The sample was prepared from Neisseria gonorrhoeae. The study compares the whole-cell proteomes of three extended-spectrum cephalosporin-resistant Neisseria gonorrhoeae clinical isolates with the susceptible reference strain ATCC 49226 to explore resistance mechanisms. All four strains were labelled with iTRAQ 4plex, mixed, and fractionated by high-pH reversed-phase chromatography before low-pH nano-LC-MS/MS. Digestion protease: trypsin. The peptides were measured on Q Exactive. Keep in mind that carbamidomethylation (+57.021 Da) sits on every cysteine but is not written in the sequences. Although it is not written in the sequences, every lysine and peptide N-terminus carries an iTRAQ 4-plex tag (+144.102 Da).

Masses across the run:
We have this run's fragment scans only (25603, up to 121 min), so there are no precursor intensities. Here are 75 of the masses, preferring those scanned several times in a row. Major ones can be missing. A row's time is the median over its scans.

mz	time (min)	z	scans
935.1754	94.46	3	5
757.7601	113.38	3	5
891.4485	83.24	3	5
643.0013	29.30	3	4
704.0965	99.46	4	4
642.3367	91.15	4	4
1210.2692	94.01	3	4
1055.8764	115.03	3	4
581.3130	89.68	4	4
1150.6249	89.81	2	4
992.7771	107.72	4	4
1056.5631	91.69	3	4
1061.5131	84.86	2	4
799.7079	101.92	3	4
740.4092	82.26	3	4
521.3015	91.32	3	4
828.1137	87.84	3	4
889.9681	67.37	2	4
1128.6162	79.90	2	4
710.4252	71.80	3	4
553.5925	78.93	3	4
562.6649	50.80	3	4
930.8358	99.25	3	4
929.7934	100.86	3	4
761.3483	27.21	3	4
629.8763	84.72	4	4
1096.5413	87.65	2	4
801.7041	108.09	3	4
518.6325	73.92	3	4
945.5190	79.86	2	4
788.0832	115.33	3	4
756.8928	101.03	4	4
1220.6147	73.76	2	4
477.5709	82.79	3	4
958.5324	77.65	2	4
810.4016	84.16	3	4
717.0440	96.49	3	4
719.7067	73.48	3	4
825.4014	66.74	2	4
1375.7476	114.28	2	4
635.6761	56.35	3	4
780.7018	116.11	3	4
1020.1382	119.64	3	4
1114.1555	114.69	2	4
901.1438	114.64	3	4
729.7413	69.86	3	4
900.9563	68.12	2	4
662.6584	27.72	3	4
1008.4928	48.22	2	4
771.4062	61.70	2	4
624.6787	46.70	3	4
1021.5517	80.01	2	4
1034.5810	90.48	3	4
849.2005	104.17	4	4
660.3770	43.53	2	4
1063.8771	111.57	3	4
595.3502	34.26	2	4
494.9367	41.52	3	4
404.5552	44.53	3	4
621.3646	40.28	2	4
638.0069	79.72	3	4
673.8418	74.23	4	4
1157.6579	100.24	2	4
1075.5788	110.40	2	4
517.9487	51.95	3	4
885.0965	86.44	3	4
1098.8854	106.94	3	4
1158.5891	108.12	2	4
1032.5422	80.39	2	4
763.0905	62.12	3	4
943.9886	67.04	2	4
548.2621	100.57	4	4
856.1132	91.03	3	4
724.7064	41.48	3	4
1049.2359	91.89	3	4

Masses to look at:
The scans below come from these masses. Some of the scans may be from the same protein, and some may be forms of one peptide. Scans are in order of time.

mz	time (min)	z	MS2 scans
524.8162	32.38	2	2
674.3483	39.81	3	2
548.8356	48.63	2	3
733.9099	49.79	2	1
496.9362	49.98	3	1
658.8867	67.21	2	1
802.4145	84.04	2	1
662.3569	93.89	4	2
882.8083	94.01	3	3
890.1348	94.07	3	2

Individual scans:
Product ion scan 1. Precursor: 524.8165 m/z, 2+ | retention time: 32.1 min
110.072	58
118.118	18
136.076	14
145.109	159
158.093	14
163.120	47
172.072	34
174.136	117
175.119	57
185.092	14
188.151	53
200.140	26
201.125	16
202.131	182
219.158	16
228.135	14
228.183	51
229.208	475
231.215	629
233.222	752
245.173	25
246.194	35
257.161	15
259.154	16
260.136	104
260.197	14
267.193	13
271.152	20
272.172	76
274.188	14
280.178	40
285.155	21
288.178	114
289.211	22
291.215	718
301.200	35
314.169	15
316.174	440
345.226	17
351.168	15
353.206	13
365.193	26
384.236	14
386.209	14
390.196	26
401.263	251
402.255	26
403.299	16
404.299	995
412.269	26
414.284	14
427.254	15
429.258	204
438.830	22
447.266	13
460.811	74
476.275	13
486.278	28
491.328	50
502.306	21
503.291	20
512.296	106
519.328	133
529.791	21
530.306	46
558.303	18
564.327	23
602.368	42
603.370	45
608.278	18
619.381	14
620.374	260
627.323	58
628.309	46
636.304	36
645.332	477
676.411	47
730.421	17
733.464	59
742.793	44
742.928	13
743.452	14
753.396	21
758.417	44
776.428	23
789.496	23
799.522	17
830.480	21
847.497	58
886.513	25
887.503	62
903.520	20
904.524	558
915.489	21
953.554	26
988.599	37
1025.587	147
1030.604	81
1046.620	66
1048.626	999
Identified fragments: y1 at 291.215; y2 at 404.299; y3 at 491.328; y5 at 676.411; y6 at 789.496; b1 at 260.136; b4 at 558.303; b5 at 645.332; b6 at 758.417; y1-NH3 at 274.188; y4-NH3 at 602.368; b5-H2O at 627.323; b5-NH3 at 628.309; a2 at 345.226; a4 at 530.306; a6 at 730.421; parent at 1048.626; whole tag at 145.109
Likeliest peptide: DIGQSLK (near certain, 99%)

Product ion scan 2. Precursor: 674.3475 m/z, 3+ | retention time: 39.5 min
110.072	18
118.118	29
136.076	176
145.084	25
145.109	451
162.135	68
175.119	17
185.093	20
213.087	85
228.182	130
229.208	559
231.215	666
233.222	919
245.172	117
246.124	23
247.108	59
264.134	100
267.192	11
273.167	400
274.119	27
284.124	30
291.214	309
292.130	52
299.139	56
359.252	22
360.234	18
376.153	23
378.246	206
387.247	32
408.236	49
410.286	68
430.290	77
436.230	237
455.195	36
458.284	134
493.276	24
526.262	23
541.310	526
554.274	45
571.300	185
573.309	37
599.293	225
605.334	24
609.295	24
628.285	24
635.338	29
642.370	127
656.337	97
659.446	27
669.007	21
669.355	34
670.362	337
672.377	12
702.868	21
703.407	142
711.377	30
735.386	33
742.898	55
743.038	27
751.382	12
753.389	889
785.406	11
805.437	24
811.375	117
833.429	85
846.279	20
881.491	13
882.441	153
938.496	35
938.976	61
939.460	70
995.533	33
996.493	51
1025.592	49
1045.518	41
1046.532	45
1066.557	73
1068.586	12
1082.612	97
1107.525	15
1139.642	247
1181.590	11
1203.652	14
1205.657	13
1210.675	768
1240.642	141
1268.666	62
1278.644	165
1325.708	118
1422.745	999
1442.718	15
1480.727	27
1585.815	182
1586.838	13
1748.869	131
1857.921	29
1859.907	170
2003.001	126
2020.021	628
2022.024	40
Identified fragments: y1 at 291.214; y2 at 378.246; y3 at 541.310; y4 at 656.337; y5 at 753.389; y6 at 1025.592; y7 at 1082.612; y8 at 1139.642; y9 at 1210.675; y10 at 1325.708; y11 at 1422.745; y12 at 1585.815; y13 at 1748.869; b1 at 273.167; b2 at 436.230; b3 at 599.293; b5 at 811.375; b11 at 1480.727; y2-H2O at 360.234; y5-H2O at 735.386; y11-H2O 2+ at 702.868; a1 at 245.172; a2 at 408.236; a3 at 571.300; int. PD-CO at 185.093; int. PD at 213.087; int. PDA at 284.124; int. YPD at 376.153; int. GGK at 387.247; int. AGGK at 458.284; int. PDAGGK at 670.362; immonium Y at 136.076; whole tag at 145.109
Likeliest peptide: QYYPDAGGKPDYSK (near certain, 99%)

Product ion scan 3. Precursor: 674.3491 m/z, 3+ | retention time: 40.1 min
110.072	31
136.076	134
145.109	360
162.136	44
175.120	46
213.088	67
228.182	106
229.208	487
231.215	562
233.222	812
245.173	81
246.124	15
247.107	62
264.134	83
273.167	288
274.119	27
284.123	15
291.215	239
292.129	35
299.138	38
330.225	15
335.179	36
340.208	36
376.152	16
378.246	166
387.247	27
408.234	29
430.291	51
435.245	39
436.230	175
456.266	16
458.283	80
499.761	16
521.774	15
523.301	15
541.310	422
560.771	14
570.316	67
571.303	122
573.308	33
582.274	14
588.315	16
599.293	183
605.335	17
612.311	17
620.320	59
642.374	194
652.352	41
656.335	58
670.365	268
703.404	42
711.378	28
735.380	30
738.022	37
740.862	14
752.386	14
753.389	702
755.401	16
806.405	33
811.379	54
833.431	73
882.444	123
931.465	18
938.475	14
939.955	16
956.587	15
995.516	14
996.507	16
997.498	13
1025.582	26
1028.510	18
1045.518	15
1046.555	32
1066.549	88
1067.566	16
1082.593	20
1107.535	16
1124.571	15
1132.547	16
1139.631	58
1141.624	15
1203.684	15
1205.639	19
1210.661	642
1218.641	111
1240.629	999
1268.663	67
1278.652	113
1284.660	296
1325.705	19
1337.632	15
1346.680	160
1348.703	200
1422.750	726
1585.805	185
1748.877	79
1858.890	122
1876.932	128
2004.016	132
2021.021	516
Same precursor as scan 2. Recurring here: that scan's y6, y7, y8, y9, y10, y11, y12 and y13.
Identified fragments: y1 at 291.215; y2 at 378.246; y3 at 541.310; y4 at 656.335; y5 at 753.389; y6 at 1025.582; y7 at 1082.593; y8 at 1139.631; y8 2+ at 570.316; y9 at 1210.661; y10 at 1325.705; y11 at 1422.750; y12 at 1585.805; y13 at 1748.877; b1 at 273.167; b2 at 436.230; b3 at 599.293; b5 at 811.379; b9 at 1268.663; b11 2+ at 740.862; y3-H2O at 523.301; y5-H2O at 735.380; b3-NH3 at 582.274; a1 at 245.173; a2 at 408.234; a3 at 571.303; parent at 2021.021; int. PD at 213.088; int. PDA at 284.123; int. GK at 330.225; int. YPD at 376.152; int. GGK at 387.247; int. AGGK at 458.283; int. PDAGGK at 670.365; immonium Y at 136.076; whole tag at 145.109
Likeliest peptide: QYYPDAGGKPDYSK (near certain, 99%)

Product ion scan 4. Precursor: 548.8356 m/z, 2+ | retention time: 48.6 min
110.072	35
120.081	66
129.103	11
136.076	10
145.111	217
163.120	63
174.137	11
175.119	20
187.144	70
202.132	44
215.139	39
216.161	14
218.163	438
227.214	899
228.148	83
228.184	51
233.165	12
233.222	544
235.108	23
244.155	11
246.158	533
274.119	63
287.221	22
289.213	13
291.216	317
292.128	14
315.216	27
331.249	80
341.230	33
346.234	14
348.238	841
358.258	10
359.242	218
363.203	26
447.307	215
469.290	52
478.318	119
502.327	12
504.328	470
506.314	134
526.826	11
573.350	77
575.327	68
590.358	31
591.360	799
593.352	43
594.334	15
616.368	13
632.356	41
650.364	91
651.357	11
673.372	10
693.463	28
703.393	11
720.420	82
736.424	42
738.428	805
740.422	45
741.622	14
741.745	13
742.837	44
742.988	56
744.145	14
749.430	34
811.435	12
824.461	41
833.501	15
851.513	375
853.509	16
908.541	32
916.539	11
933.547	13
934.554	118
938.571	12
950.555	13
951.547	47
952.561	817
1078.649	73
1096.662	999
Identified fragments: y1 at 291.216; y2 at 348.238; y3 at 447.307; y4 at 504.328; y5 at 591.360; y6 at 738.428; y7 at 851.513; b1 at 246.158; b2 at 359.242; b3 at 506.314; b5 at 650.364; b6 at 749.430; y4-NH3 2+ at 244.155; y5-H2O at 573.350; y6-H2O at 720.420; y7-H2O at 833.501; b2-H2O at 341.230; b4-H2O at 575.327; b5-H2O at 632.356; a1 at 218.163; a2 at 331.249; a3 at 478.318; parent at 1096.662; int. FS at 235.108; int. FSG-H2O at 274.119; int. FSG at 292.128; immonium F at 120.081; whole tag at 145.111
Likeliest peptide: TIFSGVGK (near certain, 99%)

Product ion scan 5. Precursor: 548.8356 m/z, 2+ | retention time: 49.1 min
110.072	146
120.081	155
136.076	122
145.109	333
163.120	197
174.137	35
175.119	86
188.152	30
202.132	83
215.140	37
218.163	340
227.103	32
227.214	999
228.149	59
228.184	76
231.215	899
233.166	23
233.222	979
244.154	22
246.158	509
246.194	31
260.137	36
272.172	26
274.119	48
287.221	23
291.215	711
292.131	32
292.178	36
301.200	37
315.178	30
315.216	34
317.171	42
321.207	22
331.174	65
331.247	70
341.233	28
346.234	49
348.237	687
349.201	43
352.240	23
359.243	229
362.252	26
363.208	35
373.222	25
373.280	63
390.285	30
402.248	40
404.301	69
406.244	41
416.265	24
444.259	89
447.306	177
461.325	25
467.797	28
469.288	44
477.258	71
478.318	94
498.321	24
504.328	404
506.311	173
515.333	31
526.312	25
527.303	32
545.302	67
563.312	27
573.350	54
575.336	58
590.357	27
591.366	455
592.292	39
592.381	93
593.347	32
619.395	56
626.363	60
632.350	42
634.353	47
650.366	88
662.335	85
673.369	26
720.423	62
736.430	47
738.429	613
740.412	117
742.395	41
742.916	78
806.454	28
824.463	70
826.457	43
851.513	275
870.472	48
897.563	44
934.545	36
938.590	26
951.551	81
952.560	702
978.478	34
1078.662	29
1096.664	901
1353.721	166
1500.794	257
Same precursor as scan 4. Shared peaks include that scan's b5, y1, y2, y3, y4, y5, y6 and y7.
Identified fragments: y1 at 291.215; y2 at 348.237; y3 at 447.306; y4 at 504.328; y5 at 591.366; y6 at 738.429; y7 at 851.513; b1 at 246.158; b2 at 359.243; b3 at 506.311; b4 at 593.347; b5 at 650.366; b7 at 806.454; y4-NH3 2+ at 244.154; y5-H2O at 573.350; y6-H2O at 720.423; b2-H2O at 341.233; b4-H2O at 575.336; b5-H2O at 632.350; a1 at 218.163; a2 at 331.247; a3 at 478.318; parent at 1096.664; int. FSG-H2O at 274.119; int. FSG at 292.131; immonium F at 120.081; whole tag at 145.109
Likeliest peptide: TIFSGVGK (near certain, 99%)

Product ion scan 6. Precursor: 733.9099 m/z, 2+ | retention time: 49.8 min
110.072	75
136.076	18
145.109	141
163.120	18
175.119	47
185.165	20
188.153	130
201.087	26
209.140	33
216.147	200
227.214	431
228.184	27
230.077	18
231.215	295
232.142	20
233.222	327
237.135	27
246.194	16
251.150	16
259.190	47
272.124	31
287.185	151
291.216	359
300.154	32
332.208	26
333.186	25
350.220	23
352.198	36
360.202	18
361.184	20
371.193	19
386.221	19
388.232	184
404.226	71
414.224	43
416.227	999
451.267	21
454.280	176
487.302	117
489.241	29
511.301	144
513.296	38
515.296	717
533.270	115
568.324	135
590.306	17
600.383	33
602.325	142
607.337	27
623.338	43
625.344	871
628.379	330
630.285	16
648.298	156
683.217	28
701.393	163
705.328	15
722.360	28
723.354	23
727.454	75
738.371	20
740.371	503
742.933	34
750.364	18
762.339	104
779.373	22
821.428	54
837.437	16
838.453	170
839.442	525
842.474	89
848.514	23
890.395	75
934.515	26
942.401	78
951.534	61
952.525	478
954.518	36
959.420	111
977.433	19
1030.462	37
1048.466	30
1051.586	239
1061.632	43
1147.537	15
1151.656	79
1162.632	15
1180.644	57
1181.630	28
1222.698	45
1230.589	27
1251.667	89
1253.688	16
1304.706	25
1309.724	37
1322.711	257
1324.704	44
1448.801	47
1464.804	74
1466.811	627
Identified fragments: y1 at 291.216; y2 at 454.280; y3 at 511.301; y4 at 568.324; y5 at 625.344; y6 at 740.371; y7 at 839.442; y8 at 952.525; y9 at 1051.586; y10 at 1180.644; y11 at 1251.667; b1 at 216.147; b2 at 287.185; b3 at 416.227; b4 at 515.296; b5 at 628.379; b6 at 727.454; b7 at 842.474; y6-H2O at 722.360; y7-H2O at 821.428; y8-H2O at 934.515; y10-H2O at 1162.632; a1 at 188.153; a2 at 259.190; a3 at 388.232; a4 at 487.302; a5 at 600.383; parent at 1466.811; int. AE at 201.087; int. DGG at 230.077; int. VDG at 272.124; int. AEV at 300.154; immonium Y at 136.076; whole tag at 145.109
Likeliest peptide: AAEVLVDGGGYK (near certain, 99%)

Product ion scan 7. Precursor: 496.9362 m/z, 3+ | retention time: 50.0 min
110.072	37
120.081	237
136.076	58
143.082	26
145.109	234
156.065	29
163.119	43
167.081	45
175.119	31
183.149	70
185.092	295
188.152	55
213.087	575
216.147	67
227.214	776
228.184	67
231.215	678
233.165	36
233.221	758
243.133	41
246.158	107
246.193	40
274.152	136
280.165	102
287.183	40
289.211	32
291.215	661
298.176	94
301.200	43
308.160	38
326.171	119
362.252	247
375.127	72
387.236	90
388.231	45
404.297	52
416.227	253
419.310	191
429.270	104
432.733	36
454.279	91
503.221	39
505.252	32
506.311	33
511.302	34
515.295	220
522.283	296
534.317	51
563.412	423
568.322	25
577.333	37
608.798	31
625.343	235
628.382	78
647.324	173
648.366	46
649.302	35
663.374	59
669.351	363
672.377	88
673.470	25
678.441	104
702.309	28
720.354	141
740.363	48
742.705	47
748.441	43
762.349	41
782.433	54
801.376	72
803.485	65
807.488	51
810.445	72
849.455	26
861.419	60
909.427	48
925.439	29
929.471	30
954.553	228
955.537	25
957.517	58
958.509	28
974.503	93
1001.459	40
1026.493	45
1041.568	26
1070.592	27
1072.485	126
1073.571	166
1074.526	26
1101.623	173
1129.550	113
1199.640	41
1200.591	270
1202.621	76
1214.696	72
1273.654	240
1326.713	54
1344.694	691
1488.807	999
Relative to scan 6, the neutral mass is about 21.98 Da heavier. The peaks in common include scan 6's b3, b4, b5, y1, y2, y3, y4 and y5. Moved by the same mass: that scan's y6 to 762.349, y7 to 861.419, y8 to 974.503, y9 to 1073.571, y10 to 1202.621.
Identified fragments: y1 at 291.215; y2 at 454.279; y3 at 511.302; y4 at 568.322; y5 at 625.343; y6 at 762.349; y7 at 861.419; y8 at 974.503; y9 at 1073.571; y10 at 1202.621; y11 at 1273.654; b1 at 216.147; b2 at 287.183; b3 at 416.227; b4 at 515.295; b5 at 628.382; a1 at 188.152; a3 at 388.231; immonium Y at 136.076; whole tag at 145.109
Likeliest peptide: AAEVLVDGGGYK, carrying a sodium ion in place of a proton (+21.982 Da) at an undetermined site (very likely, 90%)

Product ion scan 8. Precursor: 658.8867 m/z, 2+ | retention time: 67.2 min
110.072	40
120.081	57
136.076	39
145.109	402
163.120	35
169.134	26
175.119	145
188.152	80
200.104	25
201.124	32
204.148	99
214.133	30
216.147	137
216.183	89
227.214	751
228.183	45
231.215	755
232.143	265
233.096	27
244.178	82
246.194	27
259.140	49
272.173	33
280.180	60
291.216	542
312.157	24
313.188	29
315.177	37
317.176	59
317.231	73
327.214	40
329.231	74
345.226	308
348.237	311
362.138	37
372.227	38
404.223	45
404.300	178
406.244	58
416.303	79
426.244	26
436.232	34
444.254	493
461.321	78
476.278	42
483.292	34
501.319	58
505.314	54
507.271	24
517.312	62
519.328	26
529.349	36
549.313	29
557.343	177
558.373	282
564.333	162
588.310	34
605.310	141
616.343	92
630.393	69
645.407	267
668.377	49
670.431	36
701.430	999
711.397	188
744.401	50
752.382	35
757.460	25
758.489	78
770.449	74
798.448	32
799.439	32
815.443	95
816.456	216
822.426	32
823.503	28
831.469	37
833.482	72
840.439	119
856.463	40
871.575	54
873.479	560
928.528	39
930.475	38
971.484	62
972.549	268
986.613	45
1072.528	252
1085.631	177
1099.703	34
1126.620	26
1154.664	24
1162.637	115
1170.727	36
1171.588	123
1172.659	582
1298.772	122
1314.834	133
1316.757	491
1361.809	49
Identified fragments: y1 at 175.119; y6 at 630.393; y7 at 701.430; y8 at 816.456; y9 at 873.479; y10 at 972.549; y11 at 1085.631; b1 at 232.143; b2 at 345.226; b4 at 501.319; b5 at 616.343; b7 at 744.401; b8 at 815.443; b9 at 928.528; y2-NH3 at 259.140; y3-NH3 at 372.227; y8-H2O at 798.448; y8-NH3 at 799.439; y9-NH3 at 856.463; b2-H2O at 327.214; a1 at 204.148; a2 at 317.231; a3 at 416.303; int. AGA at 200.104; int. AGAL at 313.188; whole tag at 145.109
Likeliest peptide: SLVGN[Deamidated]AGALLTR (near certain, 99%)

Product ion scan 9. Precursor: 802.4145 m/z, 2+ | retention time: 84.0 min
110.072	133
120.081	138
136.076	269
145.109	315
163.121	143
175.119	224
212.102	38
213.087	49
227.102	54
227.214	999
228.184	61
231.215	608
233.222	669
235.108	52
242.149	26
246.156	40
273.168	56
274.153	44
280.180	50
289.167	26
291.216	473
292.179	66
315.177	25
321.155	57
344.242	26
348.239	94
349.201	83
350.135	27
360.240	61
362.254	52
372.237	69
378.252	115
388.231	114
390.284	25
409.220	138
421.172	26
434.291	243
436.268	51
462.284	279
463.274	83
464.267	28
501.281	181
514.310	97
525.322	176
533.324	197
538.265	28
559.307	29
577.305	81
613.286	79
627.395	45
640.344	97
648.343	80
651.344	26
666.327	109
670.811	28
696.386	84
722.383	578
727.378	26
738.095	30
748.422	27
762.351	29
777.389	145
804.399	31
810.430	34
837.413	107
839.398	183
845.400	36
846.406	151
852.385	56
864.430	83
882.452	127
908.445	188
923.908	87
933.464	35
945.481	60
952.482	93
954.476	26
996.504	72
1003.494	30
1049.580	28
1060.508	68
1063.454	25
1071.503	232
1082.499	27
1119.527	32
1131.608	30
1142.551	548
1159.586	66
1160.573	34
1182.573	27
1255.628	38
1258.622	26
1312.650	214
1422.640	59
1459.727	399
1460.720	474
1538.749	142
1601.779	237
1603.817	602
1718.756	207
Identified fragments: y1 at 175.119; y3 at 409.220; y4 at 538.265; y5 at 651.344; y6 at 722.383; y7 at 837.413; y8 at 908.445; y9 at 1071.503; y10 at 1142.551; y11 at 1255.628; y12 at 1312.650; b1 at 292.179; b2 at 349.201; b3 at 462.284; b4 at 533.324; b5 at 696.386; b7 at 882.452; y2-NH3 at 321.155; b7-H2O at 864.430; a3 at 434.291; parent at 1603.817; int. GIA at 242.149; int. YAD at 350.135; int. AYAD at 421.172; immonium F at 120.081; immonium Y at 136.076; whole tag at 145.109
Likeliest peptide: FGIAYADALEAYR (near certain, 99%)

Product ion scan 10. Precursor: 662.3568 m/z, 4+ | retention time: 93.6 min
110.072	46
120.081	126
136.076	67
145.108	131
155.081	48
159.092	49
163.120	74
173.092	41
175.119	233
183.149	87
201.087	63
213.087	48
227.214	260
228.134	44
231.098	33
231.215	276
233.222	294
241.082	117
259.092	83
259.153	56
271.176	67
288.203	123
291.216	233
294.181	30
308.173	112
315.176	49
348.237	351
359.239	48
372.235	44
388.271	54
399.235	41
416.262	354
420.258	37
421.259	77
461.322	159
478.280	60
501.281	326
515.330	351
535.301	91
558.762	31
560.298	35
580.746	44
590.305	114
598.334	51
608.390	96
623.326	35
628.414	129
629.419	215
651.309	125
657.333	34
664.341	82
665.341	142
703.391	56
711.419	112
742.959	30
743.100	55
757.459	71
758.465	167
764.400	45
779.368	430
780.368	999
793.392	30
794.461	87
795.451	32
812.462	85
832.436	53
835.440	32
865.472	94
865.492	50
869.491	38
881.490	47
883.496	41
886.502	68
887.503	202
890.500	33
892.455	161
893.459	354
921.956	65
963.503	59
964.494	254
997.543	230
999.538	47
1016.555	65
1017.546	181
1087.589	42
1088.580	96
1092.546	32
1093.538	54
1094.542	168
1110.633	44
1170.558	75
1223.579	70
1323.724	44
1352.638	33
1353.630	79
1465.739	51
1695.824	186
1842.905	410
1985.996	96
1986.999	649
Identified fragments: y1 at 291.216; y2 at 348.237; y3 at 461.322; y4 at 608.390; y7 at 881.490; y9 at 1170.558; b1 at 259.153; b2 at 372.235; b3 at 501.281; b4 at 598.334; b5 at 711.419; b6 at 812.462; b7 at 883.496; b8 at 997.543; b9 at 1110.633; b6-H2O at 794.461; b7-H2O at 865.492; immonium F at 120.081; whole tag at 145.108
Likeliest peptide: NIEPLTANIVGPICETGDFLGK (near certain, 99%)

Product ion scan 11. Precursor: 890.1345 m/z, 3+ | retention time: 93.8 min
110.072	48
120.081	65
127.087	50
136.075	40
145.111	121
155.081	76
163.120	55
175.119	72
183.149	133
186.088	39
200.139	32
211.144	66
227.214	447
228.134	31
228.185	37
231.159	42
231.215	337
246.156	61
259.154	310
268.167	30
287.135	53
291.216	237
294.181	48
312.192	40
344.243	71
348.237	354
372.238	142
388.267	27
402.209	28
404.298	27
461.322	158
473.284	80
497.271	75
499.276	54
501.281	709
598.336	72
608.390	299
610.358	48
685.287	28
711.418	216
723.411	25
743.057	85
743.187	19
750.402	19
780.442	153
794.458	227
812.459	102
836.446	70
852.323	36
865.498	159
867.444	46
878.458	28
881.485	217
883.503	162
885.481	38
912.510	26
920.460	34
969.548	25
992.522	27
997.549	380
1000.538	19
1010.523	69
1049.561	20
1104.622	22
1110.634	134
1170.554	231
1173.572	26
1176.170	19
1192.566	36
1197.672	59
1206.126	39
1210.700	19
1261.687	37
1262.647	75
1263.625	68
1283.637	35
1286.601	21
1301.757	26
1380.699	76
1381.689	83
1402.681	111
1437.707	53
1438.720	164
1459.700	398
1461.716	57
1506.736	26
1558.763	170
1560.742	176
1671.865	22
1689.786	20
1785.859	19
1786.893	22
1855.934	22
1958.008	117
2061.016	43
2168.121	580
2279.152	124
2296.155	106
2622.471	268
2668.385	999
Identified fragments: no assignments
Likeliest peptide: none found

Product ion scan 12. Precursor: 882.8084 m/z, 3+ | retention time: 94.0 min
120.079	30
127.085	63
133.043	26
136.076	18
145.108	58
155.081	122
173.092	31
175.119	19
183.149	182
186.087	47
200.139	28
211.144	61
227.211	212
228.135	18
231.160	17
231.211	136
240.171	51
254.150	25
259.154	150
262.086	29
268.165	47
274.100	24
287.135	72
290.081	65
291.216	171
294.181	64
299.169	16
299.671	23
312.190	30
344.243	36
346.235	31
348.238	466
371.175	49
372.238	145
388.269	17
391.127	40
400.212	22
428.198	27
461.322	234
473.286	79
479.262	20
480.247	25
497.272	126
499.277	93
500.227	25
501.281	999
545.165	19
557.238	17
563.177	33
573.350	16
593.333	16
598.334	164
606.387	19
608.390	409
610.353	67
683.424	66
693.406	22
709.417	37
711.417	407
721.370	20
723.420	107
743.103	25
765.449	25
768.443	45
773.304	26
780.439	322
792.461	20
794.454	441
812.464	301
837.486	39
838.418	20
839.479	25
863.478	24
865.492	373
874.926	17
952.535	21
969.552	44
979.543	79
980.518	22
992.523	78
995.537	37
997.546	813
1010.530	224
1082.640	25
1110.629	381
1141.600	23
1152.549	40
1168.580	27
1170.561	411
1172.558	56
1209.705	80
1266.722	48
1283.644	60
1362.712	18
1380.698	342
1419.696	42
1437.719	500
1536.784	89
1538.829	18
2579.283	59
The same neutral mass as scan 10, in a different charge state and at about the same time. Recurring here: that scan's b6, b8, b9, y1, y2, y3, y4 and y9.
Identified fragments: y1 at 291.216; y2 at 348.238; y3 at 461.322; y4 at 608.390; y5 at 723.420; y6 at 780.439; y8 at 1010.530; y9 at 1170.561; y10 at 1283.644; y11 at 1380.698; y12 at 1437.719; y13 at 1536.784; b1 at 259.154; b2 at 372.238; b3 at 501.281; b4 at 598.334; b5 at 711.417; b6 at 812.464; b8 at 997.546; b9 at 1110.629; b10 at 1209.705; b11 at 1266.722; y7-H2O at 863.478; y8-H2O at 992.523; y9-H2O at 1152.549; b5-H2O at 693.406; b6-H2O at 794.454; b7-H2O at 865.492; b8-H2O at 979.543; b8-NH3 at 980.518; a2 at 344.243; a3 at 473.286; a5 at 683.424; a8 at 969.552; a9 at 1082.640; int. GP at 155.081; int. TA at 173.092; int. PL-CO at 183.149; int. AN at 186.087; int. NI-CO at 200.139; int. PL at 211.144; int. NI at 228.135; int. VGP at 254.150; int. CE-CO at 262.086; int. GPI at 268.165; int. TAN at 287.135; int. CE at 290.081; int. PLT-H2O at 294.181; int. ANI at 299.169; int. PLT at 312.190; int. PIC at 371.175; int. CET at 391.127; int. GPIC at 428.198; int. PLTAN at 497.272; int. PLTANI at 610.353; immonium F at 120.079; immonium C(cam) at 133.043; whole tag at 145.108
Likeliest peptide: NIEPLTANIVGPICETGDFLGK (near certain, 99%)

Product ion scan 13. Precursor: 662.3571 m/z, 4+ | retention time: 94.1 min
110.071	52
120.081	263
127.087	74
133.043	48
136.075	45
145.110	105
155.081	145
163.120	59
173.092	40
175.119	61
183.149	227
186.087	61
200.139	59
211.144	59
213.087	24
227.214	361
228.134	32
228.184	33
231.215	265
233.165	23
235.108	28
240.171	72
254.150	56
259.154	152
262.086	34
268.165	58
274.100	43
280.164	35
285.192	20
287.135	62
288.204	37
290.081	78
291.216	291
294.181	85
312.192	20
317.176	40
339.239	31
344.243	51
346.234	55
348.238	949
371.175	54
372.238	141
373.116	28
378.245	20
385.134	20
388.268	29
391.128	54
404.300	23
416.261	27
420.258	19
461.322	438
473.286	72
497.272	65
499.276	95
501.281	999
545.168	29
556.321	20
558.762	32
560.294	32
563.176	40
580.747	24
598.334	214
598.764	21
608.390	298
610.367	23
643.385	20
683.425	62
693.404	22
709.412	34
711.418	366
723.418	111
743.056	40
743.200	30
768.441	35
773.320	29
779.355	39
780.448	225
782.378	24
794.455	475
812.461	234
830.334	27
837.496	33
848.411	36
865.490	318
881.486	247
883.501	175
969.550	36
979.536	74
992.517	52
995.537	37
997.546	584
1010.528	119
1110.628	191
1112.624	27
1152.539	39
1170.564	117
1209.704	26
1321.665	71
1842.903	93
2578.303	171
Same precursor as scan 10. Recurring here: that scan's b8, b9, y1, y2, y3, y4, y7 and y9.
Identified fragments: y1 at 291.216; y2 at 348.238; y3 at 461.322; y4 at 608.390; y5 at 723.418; y7 at 881.486; y8 at 1010.528; y9 at 1170.564; b1 at 259.154; b2 at 372.238; b3 at 501.281; b4 at 598.334; b5 at 711.418; b6 at 812.461; b7 at 883.501; b8 at 997.546; b9 at 1110.628; b10 at 1209.704; y8-H2O at 992.517; b5-H2O at 693.404; b6-H2O at 794.455; b7-H2O at 865.490; b8-H2O at 979.536; a2 at 344.243; a3 at 473.286; a5 at 683.425; a8 at 969.550; int. GP-CO at 127.087; int. GP at 155.081; int. TA at 173.092; int. PL-CO at 183.149; int. AN at 186.087; int. NI-CO at 200.139; int. PL at 211.144; int. NI at 228.134; int. VGP at 254.150; int. CE-CO at 262.086; int. GPI at 268.165; int. TAN at 287.135; int. CE at 290.081; int. PLT-H2O at 294.181; int. PLT at 312.192; int. PIC at 371.175; int. CET-H2O at 373.116; int. CET at 391.128; int. PLTAN at 497.272; immonium F at 120.081; immonium C(cam) at 133.043; whole tag at 145.110
Likeliest peptide: NIEPLTANIVGPICETGDFLGK (near certain, 99%)

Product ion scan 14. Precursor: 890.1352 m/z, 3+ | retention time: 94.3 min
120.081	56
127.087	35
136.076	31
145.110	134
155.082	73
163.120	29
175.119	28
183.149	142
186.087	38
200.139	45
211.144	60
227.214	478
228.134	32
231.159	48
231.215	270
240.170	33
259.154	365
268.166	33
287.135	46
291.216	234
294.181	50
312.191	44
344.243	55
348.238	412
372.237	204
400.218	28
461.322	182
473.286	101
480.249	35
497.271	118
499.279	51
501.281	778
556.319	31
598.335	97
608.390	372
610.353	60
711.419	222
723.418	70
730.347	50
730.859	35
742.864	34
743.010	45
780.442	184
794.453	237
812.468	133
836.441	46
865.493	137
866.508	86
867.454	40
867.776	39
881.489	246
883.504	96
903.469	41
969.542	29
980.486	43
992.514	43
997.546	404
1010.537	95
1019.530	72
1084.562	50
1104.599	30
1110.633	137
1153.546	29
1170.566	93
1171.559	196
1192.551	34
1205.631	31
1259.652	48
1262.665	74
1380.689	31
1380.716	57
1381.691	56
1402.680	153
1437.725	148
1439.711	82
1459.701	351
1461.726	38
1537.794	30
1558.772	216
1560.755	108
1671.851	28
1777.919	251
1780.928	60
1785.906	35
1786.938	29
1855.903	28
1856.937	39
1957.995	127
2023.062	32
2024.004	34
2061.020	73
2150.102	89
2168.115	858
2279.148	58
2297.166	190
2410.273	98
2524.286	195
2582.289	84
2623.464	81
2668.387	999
Compared with scan 12, this peptide measures about 21.98 Da heavier. Shared peaks include scan 12's b8, b9, y1, y2, y3, y4, y5 and y6. Moved by the same mass: scan 12's y9 to 1192.551, y11 to 1402.680, y12 to 1459.701, y13 to 1558.772.
Identified fragments: y1 at 291.216; y2 at 348.238; y3 at 461.322; y4 at 608.390; y5 at 723.418; y6 at 780.442; y7 at 881.489; y9 at 1192.551; y11 at 1402.680; y12 at 1459.701; y13 at 1558.772; y14 at 1671.851; y15 at 1785.906; y16 at 1856.937; y17 at 1957.995; y19 at 2168.115; y19 2+ at 1084.562; y20 at 2297.166; y21 2+ at 1205.631; b1 at 259.154; b2 at 372.237; b3 at 501.281; b4 at 598.335; b5 at 711.419; b6 at 812.468; b7 at 883.504; b8 at 997.546; b9 at 1110.633; b18 at 2061.020; y19-H2O at 2150.102; y20-H2O at 2279.148; b6-H2O at 794.453; b7-H2O at 865.493; a1 at 231.159; a2 at 344.243; a3 at 473.286; parent at 2668.387; int. GP-CO at 127.087; int. GP at 155.082; int. PL-CO at 183.149; int. AN at 186.087; int. NI-CO at 200.139; int. PL at 211.144; int. NI at 228.134; int. GPI at 268.166; int. TAN at 287.135; int. PLT-H2O at 294.181; int. PLT at 312.191; int. LTAN at 400.218; int. PLTAN at 497.271; immonium F at 120.081; whole tag at 145.110
Likeliest peptide: NIEPLTANIVGPICETGDFLGK, carrying a sodium ion in place of a proton (+21.982 Da) at an undetermined site (very likely, 90%)

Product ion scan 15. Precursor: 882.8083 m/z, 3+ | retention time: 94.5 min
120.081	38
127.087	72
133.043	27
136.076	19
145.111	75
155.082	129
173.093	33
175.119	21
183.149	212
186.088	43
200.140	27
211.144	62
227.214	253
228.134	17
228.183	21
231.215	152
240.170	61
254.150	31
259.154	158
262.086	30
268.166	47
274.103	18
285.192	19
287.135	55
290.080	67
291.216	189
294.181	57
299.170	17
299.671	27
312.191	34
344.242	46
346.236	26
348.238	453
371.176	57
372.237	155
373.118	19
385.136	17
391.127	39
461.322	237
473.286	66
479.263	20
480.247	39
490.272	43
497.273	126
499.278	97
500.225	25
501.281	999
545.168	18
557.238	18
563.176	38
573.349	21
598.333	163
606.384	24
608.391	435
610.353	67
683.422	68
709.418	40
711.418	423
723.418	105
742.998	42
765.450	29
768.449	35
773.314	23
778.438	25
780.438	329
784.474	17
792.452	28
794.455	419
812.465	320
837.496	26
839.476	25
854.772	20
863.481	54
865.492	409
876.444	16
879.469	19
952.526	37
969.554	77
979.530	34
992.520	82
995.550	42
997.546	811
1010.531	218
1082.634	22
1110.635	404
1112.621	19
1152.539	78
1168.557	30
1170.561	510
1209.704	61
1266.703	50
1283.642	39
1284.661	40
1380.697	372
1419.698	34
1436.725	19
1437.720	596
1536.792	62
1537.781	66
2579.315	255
Same precursor as scan 12. The peaks in common include that scan's y5, y6, y8, y9, y10, y11, y12 and y13.
Identified fragments: y1 at 291.216; y2 at 348.238; y3 at 461.322; y4 at 608.391; y5 at 723.418; y6 at 780.438; y8 at 1010.531; y9 at 1170.561; y10 at 1283.642; y11 at 1380.697; y12 at 1437.720; y13 at 1536.792; b1 at 259.154; b2 at 372.237; b3 at 501.281; b4 at 598.333; b5 at 711.418; b6 at 812.465; b8 at 997.546; b9 at 1110.635; b10 at 1209.704; y7-H2O at 863.481; y8-H2O at 992.520; y12-H2O at 1419.698; b6-H2O at 794.455; b7-H2O at 865.492; b8-H2O at 979.530; a2 at 344.242; a3 at 473.286; a5 at 683.422; a6 at 784.474; a8 at 969.554; a9 at 1082.634; int. GP-CO at 127.087; int. GP at 155.082; int. TA at 173.093; int. PL-CO at 183.149; int. AN at 186.088; int. NI-CO at 200.140; int. PL at 211.144; int. NI at 228.134; int. VGP at 254.150; int. CE-CO at 262.086; int. GPI at 268.166; int. TGD at 274.103; int. TAN at 287.135; int. CE at 290.080; int. PLT-H2O at 294.181; int. ANI at 299.170; int. PLT at 312.191; int. PIC at 371.176; int. CET-H2O at 373.118; int. CET at 391.127; int. PLTAN at 497.273; immonium F at 120.081; immonium C(cam) at 133.043; whole tag at 145.111
Likeliest peptide: NIEPLTANIVGPICETGDFLGK (near certain, 99%)

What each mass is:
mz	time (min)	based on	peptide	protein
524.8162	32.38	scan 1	DIGQSLK	topB
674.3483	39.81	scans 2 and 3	QYYPDAGGKPDYSK	topB
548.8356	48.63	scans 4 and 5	TIFSGVGK	lysA
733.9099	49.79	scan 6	AAEVLVDGGGYK	lysA
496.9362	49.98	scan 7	AAEVLVDGGGYK + a sodium ion in place of a proton (+21.982 Da) (site open)	lysA
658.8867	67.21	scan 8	SLVGN[Deamidated]AGALLTR	lysA
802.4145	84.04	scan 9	FGIAYADALEAYR	lysA
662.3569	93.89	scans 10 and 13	NIEPLTANIVGPICETGDFLGK	lysA
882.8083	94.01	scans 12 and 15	NIEPLTANIVGPICETGDFLGK	lysA
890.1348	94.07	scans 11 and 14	NIEPLTANIVGPICETGDFLGK and a sodium ion in place of a proton (+21.982 Da), position not fixed by the fragments	lysA

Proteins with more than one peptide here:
- Scans 1, 2 and 3: 2 peptides of DNA topoisomerase (topB, D5K9K0). These scans cover residues 309-315 and 714-727 of its 731 residues.
- Scans 4, 5, 6, 7, 8, 9, 10, 12, 13, 14 and 15: 5 peptides of Diaminopimelate decarboxylase (lysA, A0AB38HPL0). These scans cover residues 91-98, 163-175, 269-280, 321-342 and 376-387 of its 406 residues.